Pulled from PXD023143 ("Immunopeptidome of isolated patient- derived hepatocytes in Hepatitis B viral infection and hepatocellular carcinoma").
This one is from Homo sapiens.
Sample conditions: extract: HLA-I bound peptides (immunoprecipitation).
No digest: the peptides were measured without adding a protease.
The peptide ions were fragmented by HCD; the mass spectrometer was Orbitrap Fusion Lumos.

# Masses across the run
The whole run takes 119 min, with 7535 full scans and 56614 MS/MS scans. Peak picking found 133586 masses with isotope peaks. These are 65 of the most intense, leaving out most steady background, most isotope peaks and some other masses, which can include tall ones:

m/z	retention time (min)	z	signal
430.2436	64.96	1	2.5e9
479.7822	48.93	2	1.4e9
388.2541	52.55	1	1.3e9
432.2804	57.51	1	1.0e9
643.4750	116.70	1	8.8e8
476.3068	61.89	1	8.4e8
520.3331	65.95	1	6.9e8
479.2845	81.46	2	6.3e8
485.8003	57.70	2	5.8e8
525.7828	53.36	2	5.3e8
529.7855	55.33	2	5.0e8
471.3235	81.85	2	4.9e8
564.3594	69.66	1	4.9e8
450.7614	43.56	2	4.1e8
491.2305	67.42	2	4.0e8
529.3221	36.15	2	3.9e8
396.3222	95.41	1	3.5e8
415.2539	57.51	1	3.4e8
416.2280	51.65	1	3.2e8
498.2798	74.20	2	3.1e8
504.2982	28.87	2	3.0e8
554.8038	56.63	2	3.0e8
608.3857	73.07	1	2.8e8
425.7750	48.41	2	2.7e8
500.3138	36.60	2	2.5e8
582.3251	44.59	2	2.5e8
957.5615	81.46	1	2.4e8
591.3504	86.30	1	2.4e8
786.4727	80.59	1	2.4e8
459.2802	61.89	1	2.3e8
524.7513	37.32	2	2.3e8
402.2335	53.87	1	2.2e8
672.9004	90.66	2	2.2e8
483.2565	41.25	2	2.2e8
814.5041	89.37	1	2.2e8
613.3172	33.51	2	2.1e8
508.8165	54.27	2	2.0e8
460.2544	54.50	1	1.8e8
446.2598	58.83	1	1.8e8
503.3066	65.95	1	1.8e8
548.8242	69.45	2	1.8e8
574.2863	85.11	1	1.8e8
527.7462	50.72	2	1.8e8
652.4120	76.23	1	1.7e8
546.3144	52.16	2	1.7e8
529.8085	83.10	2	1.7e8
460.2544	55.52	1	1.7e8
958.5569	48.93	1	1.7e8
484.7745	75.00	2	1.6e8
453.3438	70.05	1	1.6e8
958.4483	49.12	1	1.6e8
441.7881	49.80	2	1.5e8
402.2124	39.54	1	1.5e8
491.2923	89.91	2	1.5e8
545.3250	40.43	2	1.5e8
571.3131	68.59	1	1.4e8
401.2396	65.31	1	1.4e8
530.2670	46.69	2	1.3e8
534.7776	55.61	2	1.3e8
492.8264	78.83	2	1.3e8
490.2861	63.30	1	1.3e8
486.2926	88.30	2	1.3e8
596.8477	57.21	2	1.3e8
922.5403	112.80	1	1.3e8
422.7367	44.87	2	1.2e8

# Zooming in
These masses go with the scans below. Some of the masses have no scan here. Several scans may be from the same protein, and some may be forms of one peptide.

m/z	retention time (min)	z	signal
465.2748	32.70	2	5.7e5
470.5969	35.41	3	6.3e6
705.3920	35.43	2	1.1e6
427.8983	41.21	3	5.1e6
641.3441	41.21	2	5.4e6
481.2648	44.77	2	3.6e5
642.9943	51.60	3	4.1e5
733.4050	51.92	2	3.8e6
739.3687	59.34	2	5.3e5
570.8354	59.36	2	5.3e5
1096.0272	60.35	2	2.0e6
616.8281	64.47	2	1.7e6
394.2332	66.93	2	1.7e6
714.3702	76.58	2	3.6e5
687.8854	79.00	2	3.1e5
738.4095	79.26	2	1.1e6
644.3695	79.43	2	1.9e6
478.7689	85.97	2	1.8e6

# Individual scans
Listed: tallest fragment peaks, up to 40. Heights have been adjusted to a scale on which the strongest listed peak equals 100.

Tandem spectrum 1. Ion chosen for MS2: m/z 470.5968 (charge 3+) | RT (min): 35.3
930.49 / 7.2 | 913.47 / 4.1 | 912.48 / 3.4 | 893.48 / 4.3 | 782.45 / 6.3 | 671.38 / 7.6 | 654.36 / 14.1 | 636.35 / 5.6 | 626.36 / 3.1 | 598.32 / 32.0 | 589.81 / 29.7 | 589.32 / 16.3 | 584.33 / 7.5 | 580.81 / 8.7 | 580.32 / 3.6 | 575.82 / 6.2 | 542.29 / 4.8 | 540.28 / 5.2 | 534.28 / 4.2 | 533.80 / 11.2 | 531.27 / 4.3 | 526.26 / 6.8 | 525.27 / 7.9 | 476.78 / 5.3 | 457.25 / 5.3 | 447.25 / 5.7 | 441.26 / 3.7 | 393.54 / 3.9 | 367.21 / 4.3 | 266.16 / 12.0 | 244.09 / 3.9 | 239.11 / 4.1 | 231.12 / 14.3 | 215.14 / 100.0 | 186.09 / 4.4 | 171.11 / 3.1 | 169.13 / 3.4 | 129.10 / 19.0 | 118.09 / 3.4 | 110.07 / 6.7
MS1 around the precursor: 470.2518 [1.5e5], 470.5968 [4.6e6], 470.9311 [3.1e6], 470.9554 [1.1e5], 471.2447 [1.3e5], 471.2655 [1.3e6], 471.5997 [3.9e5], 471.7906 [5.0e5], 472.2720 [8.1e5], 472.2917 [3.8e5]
Peptide call: KHTSSLKVANEPV
How sure: secure
Runners-up: -
Source protein: Delta-1-pyrroline-5-carboxylate dehydrogenase, mitochondrial (ALDH4A1, P30038)
Peak assignments: [(110.07, "imm. H"), (118.09, "y1"), (171.11, "VA internal"), (186.09, "AN internal"), (215.14, "y2"), (239.11, "HT internal"), (244.09, "NE internal"), (266.16, "b2"), (367.21, "b3"), (441.26, "b8^2+"), (476.78, "b9^2+"), (533.80, "b10^2+"), (589.32, "b11-H2O^2+"), (589.81, "b11-NH3^2+"), (598.32, "b11^2+"), (626.36, "a6"), (636.35, "b6-H2O"), (654.36, "b6"), (782.45, "b7")]

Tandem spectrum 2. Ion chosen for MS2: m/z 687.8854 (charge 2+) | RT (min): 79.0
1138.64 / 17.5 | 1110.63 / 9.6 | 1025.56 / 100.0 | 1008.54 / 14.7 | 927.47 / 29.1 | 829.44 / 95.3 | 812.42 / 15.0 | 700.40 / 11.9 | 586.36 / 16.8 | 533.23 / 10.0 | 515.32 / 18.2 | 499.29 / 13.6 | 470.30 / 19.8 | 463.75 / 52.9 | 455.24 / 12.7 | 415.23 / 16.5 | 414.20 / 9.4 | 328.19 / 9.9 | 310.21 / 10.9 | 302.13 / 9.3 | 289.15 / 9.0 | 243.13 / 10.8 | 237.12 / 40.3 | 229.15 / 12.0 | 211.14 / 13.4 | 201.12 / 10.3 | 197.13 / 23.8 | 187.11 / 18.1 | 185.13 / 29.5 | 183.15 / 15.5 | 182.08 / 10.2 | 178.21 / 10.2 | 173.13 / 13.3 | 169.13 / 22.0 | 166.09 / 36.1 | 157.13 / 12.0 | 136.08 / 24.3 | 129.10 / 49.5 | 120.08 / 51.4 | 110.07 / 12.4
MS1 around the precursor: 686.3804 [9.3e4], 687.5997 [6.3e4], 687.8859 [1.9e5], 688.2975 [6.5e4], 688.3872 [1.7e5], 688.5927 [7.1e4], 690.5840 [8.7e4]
Peptide call: SSLKVANEPVLAF
How sure: secure
Runners-up: -
Source protein: Delta-1-pyrroline-5-carboxylate dehydrogenase, mitochondrial (ALDH4A1, P30038)
Peak assignments: [(120.08, "imm. F"), (157.13, "LA-CO internal"), (166.09, "y1"), (169.13, "PV-CO internal"), (173.13, "SL-CO internal"), (185.13, "LA internal"), (197.13, "PV internal"), (201.12, "SL internal"), (237.12, "y2"), (310.21, "PVL internal"), (414.20, "VANE internal"), (415.23, "b8^2+"), (455.24, "b9-NH3^2+"), (463.75, "b9^2+"), (515.32, "b5"), (586.36, "b6"), (700.40, "b7"), (812.42, "b8-NH3"), (829.44, "b8"), (1008.54, "b10-NH3"), (1025.56, "b10"), (1138.64, "b11")]

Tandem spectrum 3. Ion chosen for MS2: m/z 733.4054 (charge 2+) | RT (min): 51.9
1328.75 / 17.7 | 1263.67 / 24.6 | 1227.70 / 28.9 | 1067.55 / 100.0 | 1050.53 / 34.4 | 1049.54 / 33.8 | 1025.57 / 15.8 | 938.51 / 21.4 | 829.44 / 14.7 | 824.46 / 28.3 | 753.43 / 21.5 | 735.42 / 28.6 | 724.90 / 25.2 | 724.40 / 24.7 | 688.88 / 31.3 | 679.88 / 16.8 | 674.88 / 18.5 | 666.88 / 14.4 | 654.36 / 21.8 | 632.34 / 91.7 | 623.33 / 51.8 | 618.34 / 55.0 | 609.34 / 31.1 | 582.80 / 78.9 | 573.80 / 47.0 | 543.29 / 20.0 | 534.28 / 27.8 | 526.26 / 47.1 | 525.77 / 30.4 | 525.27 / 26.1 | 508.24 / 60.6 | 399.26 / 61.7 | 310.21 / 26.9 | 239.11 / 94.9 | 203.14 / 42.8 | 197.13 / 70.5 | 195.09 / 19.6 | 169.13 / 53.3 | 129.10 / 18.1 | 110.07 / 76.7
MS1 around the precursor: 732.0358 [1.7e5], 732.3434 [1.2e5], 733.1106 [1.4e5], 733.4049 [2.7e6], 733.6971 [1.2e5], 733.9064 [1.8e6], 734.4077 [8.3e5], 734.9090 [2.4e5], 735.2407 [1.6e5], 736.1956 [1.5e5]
Peptide call: HTSSLKVANEPVLA
How sure: secure
Runners-up: -
Source protein: Delta-1-pyrroline-5-carboxylate dehydrogenase, mitochondrial (ALDH4A1, P30038)
Peak assignments: [(110.07, "imm. H"), (169.13, "PV-CO internal"), (197.13, "PV internal"), (203.14, "y2"), (239.11, "b2"), (310.21, "PVL internal"), (399.26, "y4"), (525.27, "b10-H2O^2+"), (525.77, "b10-NH3^2+"), (526.26, "b5"), (534.28, "b10^2+"), (573.80, "b11-H2O^2+"), (582.80, "b11^2+"), (623.33, "b12-H2O^2+"), (632.34, "b12^2+"), (654.36, "b6"), (679.88, "b13-H2O^2+"), (688.88, "b13^2+"), (724.40, "precursor-H2O^2+"), (724.90, "precursor-H2O^2+ iso1"), (735.42, "b7-H2O"), (753.43, "b7"), (824.46, "b8"), (938.51, "b9"), (1049.54, "b10-H2O"), (1050.53, "b10-NH3"), (1067.55, "b10"), (1227.70, "y12"), (1263.67, "b12"), (1328.75, "y13")]

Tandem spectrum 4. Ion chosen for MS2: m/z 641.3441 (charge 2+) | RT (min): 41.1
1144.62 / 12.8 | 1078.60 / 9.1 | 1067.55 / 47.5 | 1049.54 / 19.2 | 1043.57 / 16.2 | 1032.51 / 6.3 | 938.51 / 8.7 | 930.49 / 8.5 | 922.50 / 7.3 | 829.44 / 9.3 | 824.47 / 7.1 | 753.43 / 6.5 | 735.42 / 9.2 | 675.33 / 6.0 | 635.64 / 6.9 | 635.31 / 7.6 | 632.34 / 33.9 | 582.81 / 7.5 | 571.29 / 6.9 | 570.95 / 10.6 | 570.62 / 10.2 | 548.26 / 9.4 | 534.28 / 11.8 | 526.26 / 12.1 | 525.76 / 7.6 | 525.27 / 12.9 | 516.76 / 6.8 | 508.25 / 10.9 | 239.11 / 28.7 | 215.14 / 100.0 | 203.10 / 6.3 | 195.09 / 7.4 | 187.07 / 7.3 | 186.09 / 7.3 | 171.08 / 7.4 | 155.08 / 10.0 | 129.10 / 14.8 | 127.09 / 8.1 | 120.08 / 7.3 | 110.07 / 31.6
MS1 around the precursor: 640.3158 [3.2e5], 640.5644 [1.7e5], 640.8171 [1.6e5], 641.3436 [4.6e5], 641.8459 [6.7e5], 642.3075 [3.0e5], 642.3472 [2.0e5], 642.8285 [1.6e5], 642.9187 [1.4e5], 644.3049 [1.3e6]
Relative to scan 1, this peptide measures about 128.09 Da lighter. Recurring here: that scan's y2. Moved by the same mass, divided by the ion's charge: scan 1's b3 to 239.11 (b2 here), b6 to 526.26 (b5 here), b11^2+ to 534.28 (b10^2+ here).
Peptide call: HTSSLKVANEPV
How sure: secure
Runners-up: -
Source protein: Delta-1-pyrroline-5-carboxylate dehydrogenase, mitochondrial (ALDH4A1, P30038)
Peak assignments: [(110.07, "imm. H"), (186.09, "AN internal"), (215.14, "y2"), (239.11, "b2"), (508.25, "b5-H2O"), (525.27, "b10-H2O^2+"), (525.76, "b10-NH3^2+"), (526.26, "b5"), (534.28, "b10^2+"), (582.81, "b11^2+"), (632.34, "precursor-H2O^2+"), (735.42, "b7-H2O"), (753.43, "b7"), (824.47, "b8"), (938.51, "b9"), (1043.57, "y10"), (1049.54, "b10-H2O"), (1067.55, "b10"), (1144.62, "y11")]

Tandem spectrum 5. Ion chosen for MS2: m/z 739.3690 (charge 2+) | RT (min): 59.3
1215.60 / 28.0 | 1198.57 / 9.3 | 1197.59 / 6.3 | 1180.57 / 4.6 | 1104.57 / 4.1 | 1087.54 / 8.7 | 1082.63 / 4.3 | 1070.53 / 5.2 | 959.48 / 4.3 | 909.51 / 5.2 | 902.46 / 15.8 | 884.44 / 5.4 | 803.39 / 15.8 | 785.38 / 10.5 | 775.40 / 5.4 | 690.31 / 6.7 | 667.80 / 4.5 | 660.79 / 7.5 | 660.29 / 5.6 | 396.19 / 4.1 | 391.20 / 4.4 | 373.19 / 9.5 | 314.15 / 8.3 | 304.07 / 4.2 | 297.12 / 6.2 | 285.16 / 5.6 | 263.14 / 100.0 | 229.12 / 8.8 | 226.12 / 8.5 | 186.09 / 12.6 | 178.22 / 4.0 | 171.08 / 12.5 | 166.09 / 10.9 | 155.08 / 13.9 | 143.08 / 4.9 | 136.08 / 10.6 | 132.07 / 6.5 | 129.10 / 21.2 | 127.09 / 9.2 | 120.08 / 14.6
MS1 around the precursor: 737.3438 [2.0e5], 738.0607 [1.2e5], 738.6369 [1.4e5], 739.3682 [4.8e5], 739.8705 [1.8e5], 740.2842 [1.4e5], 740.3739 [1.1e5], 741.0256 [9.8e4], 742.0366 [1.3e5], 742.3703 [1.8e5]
Peptide call: NDKSTGSIVGQQPF
How sure: secure
Runners-up: -
Source protein: Delta-1-pyrroline-5-carboxylate dehydrogenase, mitochondrial (ALDH4A1, P30038)
Peak assignments: [(120.08, "imm. F"), (166.09, "y1"), (186.09, "GQ internal"), (226.12, "QP internal"), (263.14, "y2"), (285.16, "VGQ internal"), (314.15, "GQQ internal"), (373.19, "y3-H2O"), (391.20, "y3"), (690.31, "b7"), (775.40, "a8"), (785.38, "b8-H2O"), (803.39, "b8"), (884.44, "b9-H2O"), (902.46, "b9"), (959.48, "b10"), (1087.54, "b11"), (1197.59, "b12-H2O"), (1198.57, "b12-NH3"), (1215.60, "b12")]

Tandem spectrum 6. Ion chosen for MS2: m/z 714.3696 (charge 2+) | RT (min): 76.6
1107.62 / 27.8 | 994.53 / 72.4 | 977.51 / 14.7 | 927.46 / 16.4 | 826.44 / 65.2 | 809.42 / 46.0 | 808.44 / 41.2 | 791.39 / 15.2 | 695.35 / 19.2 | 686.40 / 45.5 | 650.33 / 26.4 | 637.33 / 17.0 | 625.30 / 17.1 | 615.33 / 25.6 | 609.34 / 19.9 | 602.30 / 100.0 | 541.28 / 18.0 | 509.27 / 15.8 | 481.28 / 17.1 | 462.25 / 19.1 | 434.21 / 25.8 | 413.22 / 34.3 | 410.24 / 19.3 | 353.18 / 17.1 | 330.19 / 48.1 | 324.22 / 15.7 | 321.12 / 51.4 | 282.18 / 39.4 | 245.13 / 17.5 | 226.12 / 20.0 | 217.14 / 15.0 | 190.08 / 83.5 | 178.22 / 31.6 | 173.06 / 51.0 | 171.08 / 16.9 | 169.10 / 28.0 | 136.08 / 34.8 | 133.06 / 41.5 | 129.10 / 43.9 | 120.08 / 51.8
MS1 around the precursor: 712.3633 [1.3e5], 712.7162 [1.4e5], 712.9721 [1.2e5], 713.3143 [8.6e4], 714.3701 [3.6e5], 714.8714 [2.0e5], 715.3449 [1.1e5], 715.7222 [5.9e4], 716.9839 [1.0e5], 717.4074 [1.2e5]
Peptide call: TAIGGNLAGAPALMGN
How sure: probable
Runners-up: -
Source protein: Delta-1-pyrroline-5-carboxylate dehydrogenase, mitochondrial (ALDH4A1, P30038)
Peak assignments: [(133.06, "y1"), (169.10, "AP internal"), (173.06, "y2-NH3"), (190.08, "y2"), (217.14, "LM-CO internal"), (226.12, "GAP internal"), (245.13, "LM internal"), (282.18, "PAL internal"), (321.12, "y3"), (413.22, "PALM internal"), (434.21, "y4"), (602.30, "y6"), (609.34, "b7-H2O"), (808.44, "b10-H2O"), (809.42, "b10-NH3"), (826.44, "b10"), (977.51, "b12-NH3"), (994.53, "b12"), (1107.62, "b13")]

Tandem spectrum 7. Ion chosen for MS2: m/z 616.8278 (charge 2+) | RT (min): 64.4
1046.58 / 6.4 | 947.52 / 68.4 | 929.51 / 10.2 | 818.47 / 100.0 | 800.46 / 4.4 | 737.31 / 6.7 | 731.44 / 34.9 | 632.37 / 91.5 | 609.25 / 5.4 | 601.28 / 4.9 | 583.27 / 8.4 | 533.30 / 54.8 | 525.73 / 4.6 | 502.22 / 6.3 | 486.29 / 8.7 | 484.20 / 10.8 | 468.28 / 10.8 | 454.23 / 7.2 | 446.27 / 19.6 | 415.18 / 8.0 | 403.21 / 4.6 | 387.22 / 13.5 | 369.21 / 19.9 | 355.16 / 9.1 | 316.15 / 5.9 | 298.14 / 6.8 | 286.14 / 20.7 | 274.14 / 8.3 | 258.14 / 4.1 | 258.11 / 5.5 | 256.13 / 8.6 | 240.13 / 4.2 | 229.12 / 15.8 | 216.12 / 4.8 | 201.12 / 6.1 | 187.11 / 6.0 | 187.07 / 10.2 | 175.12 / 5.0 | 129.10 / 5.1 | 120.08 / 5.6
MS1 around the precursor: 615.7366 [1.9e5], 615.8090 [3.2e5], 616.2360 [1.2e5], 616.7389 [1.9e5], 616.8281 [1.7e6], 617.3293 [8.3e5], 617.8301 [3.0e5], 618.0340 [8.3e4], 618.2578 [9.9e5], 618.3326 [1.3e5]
Peptide call: ADVESVVSGTLR
How sure: secure
Runners-up: -
Source protein: Delta-1-pyrroline-5-carboxylate dehydrogenase, mitochondrial (ALDH4A1, P30038)
Peak assignments: [(175.12, "y1"), (187.07, "b2"), (187.11, "SV internal"), (201.12, "VE-CO internal"), (229.12, "VE internal"), (258.14, "a3"), (286.14, "b3"), (298.14, "VES-H2O internal"), (316.15, "VES internal"), (415.18, "b4"), (446.27, "y4"), (484.20, "b5-H2O"), (502.22, "b5"), (533.30, "y5"), (583.27, "b6-H2O"), (601.28, "b6"), (632.37, "y6"), (731.44, "y7"), (800.46, "y8-H2O"), (818.47, "y8"), (929.51, "y9-H2O"), (947.52, "y9"), (1046.58, "y10")]

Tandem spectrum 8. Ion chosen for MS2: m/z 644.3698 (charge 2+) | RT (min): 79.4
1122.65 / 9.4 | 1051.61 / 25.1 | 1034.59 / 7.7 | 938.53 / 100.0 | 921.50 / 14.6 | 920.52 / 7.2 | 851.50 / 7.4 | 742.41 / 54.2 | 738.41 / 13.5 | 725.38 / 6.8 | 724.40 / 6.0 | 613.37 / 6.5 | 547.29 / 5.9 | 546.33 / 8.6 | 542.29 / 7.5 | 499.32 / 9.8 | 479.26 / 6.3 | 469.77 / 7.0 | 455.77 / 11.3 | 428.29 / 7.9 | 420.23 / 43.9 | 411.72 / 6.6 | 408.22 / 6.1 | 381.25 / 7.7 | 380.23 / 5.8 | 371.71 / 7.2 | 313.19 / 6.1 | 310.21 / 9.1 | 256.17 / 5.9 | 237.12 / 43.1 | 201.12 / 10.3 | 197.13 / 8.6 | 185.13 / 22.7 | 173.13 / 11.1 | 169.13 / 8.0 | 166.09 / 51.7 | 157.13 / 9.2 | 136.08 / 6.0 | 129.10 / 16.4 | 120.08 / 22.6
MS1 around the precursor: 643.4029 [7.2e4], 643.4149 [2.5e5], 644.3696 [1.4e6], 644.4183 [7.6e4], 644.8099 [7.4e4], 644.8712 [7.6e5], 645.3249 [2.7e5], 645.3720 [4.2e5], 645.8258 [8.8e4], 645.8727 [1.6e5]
Against scan 2, the neutral mass is about 87.03 Da lighter. Shared peaks include that scan's y1 and y2. Moved by the same mass, divided by the ion's charge: that scan's b5 to 428.29 (b4 here), b6 to 499.32 (b5 here), b7 to 613.37 (b6 here), b8 to 742.41 (b7 here), b8^2+ to 371.71 (b7^2+ here).
Peptide call: SLKVANEPVLAF
How sure: secure
Runners-up: -
Source protein: Delta-1-pyrroline-5-carboxylate dehydrogenase, mitochondrial (ALDH4A1, P30038)
Peak assignments: [(120.08, "imm. F"), (157.13, "LA-CO internal"), (166.09, "y1"), (169.13, "PV-CO internal"), (173.13, "a2"), (185.13, "LA internal"), (197.13, "PV internal"), (201.12, "b2"), (237.12, "y2"), (310.21, "PVL internal"), (371.71, "b7^2+"), (381.25, "PVLA internal"), (411.72, "b8-NH3^2+"), (420.23, "b8^2+"), (428.29, "b4"), (469.77, "b9^2+"), (499.32, "b5"), (546.33, "y5"), (613.37, "b6"), (724.40, "b7-H2O"), (725.38, "b7-NH3"), (742.41, "b7"), (920.52, "b9-H2O"), (921.50, "b9-NH3"), (938.53, "b9"), (1034.59, "b10-NH3"), (1051.61, "b10"), (1122.65, "b11")]

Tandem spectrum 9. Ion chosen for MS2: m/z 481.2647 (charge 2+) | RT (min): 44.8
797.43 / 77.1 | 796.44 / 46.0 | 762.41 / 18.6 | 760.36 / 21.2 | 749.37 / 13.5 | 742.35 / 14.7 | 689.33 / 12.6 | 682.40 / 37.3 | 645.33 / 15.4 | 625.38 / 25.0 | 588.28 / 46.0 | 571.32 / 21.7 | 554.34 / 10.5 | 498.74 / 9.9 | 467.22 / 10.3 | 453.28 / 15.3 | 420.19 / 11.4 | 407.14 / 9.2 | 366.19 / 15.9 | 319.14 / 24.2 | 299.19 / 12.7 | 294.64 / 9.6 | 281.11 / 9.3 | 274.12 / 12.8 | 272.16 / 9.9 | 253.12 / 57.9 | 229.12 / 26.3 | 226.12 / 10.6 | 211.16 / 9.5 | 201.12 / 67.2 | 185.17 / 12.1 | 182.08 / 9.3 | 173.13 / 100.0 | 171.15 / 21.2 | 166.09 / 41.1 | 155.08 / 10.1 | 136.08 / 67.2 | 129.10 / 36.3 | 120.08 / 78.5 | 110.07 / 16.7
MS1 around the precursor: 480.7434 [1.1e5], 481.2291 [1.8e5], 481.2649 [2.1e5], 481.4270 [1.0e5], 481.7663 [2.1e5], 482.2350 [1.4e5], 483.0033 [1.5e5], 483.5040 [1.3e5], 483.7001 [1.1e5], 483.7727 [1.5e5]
Peptide call: VLRNAAGNF
How sure: secure
Runners-up: -
Source protein: Delta-1-pyrroline-5-carboxylate dehydrogenase, mitochondrial (ALDH4A1, P30038)
Peak assignments: [(120.08, "imm. F"), (166.09, "y1"), (185.17, "a2"), (319.14, "y3-H2O"), (554.34, "b5"), (625.38, "b6"), (682.40, "b7"), (749.37, "y7"), (796.44, "b8")]

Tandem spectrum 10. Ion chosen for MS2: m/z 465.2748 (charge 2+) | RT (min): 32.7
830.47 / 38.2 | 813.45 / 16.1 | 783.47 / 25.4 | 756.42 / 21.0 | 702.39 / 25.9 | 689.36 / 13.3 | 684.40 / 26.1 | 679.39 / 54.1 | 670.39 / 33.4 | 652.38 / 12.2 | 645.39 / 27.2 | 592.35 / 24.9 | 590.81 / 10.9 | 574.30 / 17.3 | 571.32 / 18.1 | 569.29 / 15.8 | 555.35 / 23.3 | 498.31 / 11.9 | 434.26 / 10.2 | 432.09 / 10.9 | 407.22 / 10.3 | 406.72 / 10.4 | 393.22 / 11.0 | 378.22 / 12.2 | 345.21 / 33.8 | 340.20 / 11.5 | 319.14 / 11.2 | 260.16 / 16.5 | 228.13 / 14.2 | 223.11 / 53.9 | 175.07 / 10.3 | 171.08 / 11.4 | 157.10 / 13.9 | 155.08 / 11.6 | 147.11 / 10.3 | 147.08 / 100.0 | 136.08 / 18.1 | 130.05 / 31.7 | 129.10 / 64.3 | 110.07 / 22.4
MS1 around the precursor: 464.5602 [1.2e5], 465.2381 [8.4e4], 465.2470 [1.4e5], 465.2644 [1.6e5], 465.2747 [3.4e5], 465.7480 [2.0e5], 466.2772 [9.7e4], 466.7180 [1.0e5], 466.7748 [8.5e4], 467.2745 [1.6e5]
Peptide call: VGQGKTVIQ
How sure: secure
Runners-up: -
Source protein: Delta-1-pyrroline-5-carboxylate dehydrogenase, mitochondrial (ALDH4A1, P30038)
Peak assignments: [(129.10, "a2"), (130.05, "y1-NH3"), (147.08, "y1"), (157.10, "b2"), (260.16, "y2"), (378.22, "y7-H2O^2+"), (571.32, "b6"), (645.39, "y6"), (652.38, "b7-H2O"), (670.39, "b7"), (756.42, "y7-NH3"), (783.47, "b8"), (813.45, "y8-NH3"), (830.47, "y8")]

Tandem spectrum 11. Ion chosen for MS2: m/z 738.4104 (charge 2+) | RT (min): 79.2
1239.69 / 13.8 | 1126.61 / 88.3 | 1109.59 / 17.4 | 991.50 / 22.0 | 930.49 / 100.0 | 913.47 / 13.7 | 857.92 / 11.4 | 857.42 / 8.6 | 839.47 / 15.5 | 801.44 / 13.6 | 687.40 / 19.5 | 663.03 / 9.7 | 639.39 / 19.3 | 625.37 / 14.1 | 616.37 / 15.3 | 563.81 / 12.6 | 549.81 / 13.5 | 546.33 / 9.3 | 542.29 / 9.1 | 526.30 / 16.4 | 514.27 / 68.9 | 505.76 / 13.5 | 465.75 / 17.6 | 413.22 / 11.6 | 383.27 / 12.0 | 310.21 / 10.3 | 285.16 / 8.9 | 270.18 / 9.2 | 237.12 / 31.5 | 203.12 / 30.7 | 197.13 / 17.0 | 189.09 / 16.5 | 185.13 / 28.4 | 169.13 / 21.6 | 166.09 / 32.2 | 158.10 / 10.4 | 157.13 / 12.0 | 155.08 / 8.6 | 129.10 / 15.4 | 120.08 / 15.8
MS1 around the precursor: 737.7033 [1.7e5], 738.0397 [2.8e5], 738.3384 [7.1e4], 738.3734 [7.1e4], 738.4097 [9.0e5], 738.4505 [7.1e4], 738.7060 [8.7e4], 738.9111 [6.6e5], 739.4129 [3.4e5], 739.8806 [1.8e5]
Compared with scan 2, the neutral mass is about 101.05 Da heavier. The peaks in common include scan 2's y1 and y2. Shifted by that mass, divided by the ion's charge: scan 2's b5 to 616.37 (b6 here), b6 to 687.40 (b7 here), b7 to 801.44 (b8 here), b8 to 930.49 (b9 here), b8^2+ to 465.75 (b9^2+ here).
Peptide call: TSSLKVANEPVLAF
How sure: secure
Runners-up: -
Source protein: Delta-1-pyrroline-5-carboxylate dehydrogenase, mitochondrial (ALDH4A1, P30038)
Peak assignments: [(120.08, "imm. F"), (157.13, "LA-CO internal"), (166.09, "y1"), (169.13, "PV-CO internal"), (185.13, "LA internal"), (189.09, "b2"), (197.13, "PV internal"), (237.12, "y2"), (285.16, "VAN internal"), (310.21, "PVL internal"), (465.75, "b9^2+"), (505.76, "b10-NH3^2+"), (514.27, "b10^2+"), (546.33, "y5"), (563.81, "b11^2+"), (616.37, "b6"), (687.40, "b7"), (801.44, "b8"), (913.47, "b9-NH3"), (930.49, "b9"), (1109.59, "b11-NH3"), (1126.61, "b11"), (1239.69, "b12")]

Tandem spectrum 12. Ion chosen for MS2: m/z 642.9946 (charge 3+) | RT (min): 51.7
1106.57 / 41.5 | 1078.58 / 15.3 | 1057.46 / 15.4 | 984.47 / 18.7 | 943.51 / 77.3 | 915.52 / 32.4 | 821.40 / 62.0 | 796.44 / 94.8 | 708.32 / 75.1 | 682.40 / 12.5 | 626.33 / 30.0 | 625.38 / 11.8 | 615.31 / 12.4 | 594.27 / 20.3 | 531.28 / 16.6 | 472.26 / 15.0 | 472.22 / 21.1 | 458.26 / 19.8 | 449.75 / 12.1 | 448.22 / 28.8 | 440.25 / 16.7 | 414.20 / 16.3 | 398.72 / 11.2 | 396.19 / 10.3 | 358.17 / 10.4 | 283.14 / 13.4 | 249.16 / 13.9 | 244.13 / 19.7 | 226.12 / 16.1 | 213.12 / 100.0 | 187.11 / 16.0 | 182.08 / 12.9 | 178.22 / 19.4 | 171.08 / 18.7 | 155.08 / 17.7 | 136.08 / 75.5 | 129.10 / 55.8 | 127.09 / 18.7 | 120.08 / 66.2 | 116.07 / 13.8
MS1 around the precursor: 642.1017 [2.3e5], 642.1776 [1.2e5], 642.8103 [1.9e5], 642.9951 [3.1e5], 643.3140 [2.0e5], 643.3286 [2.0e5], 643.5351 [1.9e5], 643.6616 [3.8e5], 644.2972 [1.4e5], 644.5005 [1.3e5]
Compared with scan 9, this peptide measures about 965.45 Da heavier. The peaks in common include that scan's b6, b7 and b8.
Peptide call: VLRNAAGNFYINDKSTGS
How sure: probable
Runners-up: -
Source protein: Delta-1-pyrroline-5-carboxylate dehydrogenase, mitochondrial (ALDH4A1, P30038)
Peak assignments: [(120.08, "imm. F"), (136.08, "imm. Y"), (244.13, "DK internal"), (358.17, "NDK internal"), (398.72, "b8^2+"), (472.26, "b9^2+"), (594.27, "y6"), (625.38, "b6"), (682.40, "b7"), (708.32, "y7"), (796.44, "b8"), (821.40, "y8"), (915.52, "a9"), (943.51, "b9"), (984.47, "y9"), (1078.58, "a10"), (1106.57, "b10")]

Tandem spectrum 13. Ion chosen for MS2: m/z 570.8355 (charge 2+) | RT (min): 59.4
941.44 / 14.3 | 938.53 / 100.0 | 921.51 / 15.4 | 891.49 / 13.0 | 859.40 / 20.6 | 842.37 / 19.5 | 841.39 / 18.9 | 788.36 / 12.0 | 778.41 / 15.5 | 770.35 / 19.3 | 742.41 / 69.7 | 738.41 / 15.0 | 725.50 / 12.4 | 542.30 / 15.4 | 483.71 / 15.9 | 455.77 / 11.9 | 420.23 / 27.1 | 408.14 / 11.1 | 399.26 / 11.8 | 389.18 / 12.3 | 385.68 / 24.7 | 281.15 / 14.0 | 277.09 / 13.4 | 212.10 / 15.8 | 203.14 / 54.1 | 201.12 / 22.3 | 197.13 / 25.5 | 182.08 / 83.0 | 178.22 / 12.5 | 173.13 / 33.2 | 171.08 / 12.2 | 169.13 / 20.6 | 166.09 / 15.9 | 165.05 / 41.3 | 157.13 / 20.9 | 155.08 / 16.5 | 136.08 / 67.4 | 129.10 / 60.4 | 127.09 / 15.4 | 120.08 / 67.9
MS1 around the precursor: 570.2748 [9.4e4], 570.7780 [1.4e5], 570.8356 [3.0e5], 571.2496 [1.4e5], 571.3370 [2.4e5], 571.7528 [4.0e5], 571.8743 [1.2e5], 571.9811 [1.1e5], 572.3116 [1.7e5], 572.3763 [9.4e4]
Relative to scan 8, this peptide measures about 147.07 Da lighter. Recurring here: that scan's b2, b7, b8^2+ and b9. Shifted by that mass: scan 8's y5 to 399.26 (y4 here).
Peptide call: SLKVANEPVLA
How sure: probable
Runners-up: -
Source protein: Delta-1-pyrroline-5-carboxylate dehydrogenase, mitochondrial (ALDH4A1, P30038)
Peak assignments: [(173.13, "a2"), (201.12, "b2"), (203.14, "y2"), (399.26, "y4"), (420.23, "b8^2+"), (742.41, "b7"), (921.51, "b9-NH3"), (938.53, "b9")]

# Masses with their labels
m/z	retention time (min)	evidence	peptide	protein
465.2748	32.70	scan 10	VGQGKTVIQ	ALDH4A1
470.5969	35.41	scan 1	KHTSSLKVANEPV	ALDH4A1
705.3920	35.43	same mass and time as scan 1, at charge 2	KHTSSLKVANEPV	ALDH4A1
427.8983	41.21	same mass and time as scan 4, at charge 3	HTSSLKVANEPV	ALDH4A1
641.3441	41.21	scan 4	HTSSLKVANEPV	ALDH4A1
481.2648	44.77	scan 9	VLRNAAGNF	ALDH4A1
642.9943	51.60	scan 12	VLRNAAGNFYINDKSTGS	ALDH4A1
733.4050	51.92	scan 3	HTSSLKVANEPVLA	ALDH4A1
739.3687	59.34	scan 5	NDKSTGSIVGQQPF	ALDH4A1
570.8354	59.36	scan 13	SLKVANEPVLA	ALDH4A1
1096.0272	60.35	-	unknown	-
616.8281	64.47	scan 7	ADVESVVSGTLR	ALDH4A1
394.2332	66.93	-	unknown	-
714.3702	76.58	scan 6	TAIGGNLAGAPALMGN	ALDH4A1
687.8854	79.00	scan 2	SSLKVANEPVLAF	ALDH4A1
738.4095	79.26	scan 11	TSSLKVANEPVLAF	ALDH4A1
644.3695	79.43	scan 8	SLKVANEPVLAF	ALDH4A1
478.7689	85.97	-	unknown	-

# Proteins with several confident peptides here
- Scans 1, 2, 3, 4, 5, 6, 7, 8, 9, 10, 11, 12 and 13: 13 peptides of Delta-1-pyrroline-5-carboxylate dehydrogenase, mitochondrial (ALDH4A1, P30038). These scans cover residues 25-40, 149-157, 213-228, 327-338 and 496-520 of its 563 residues.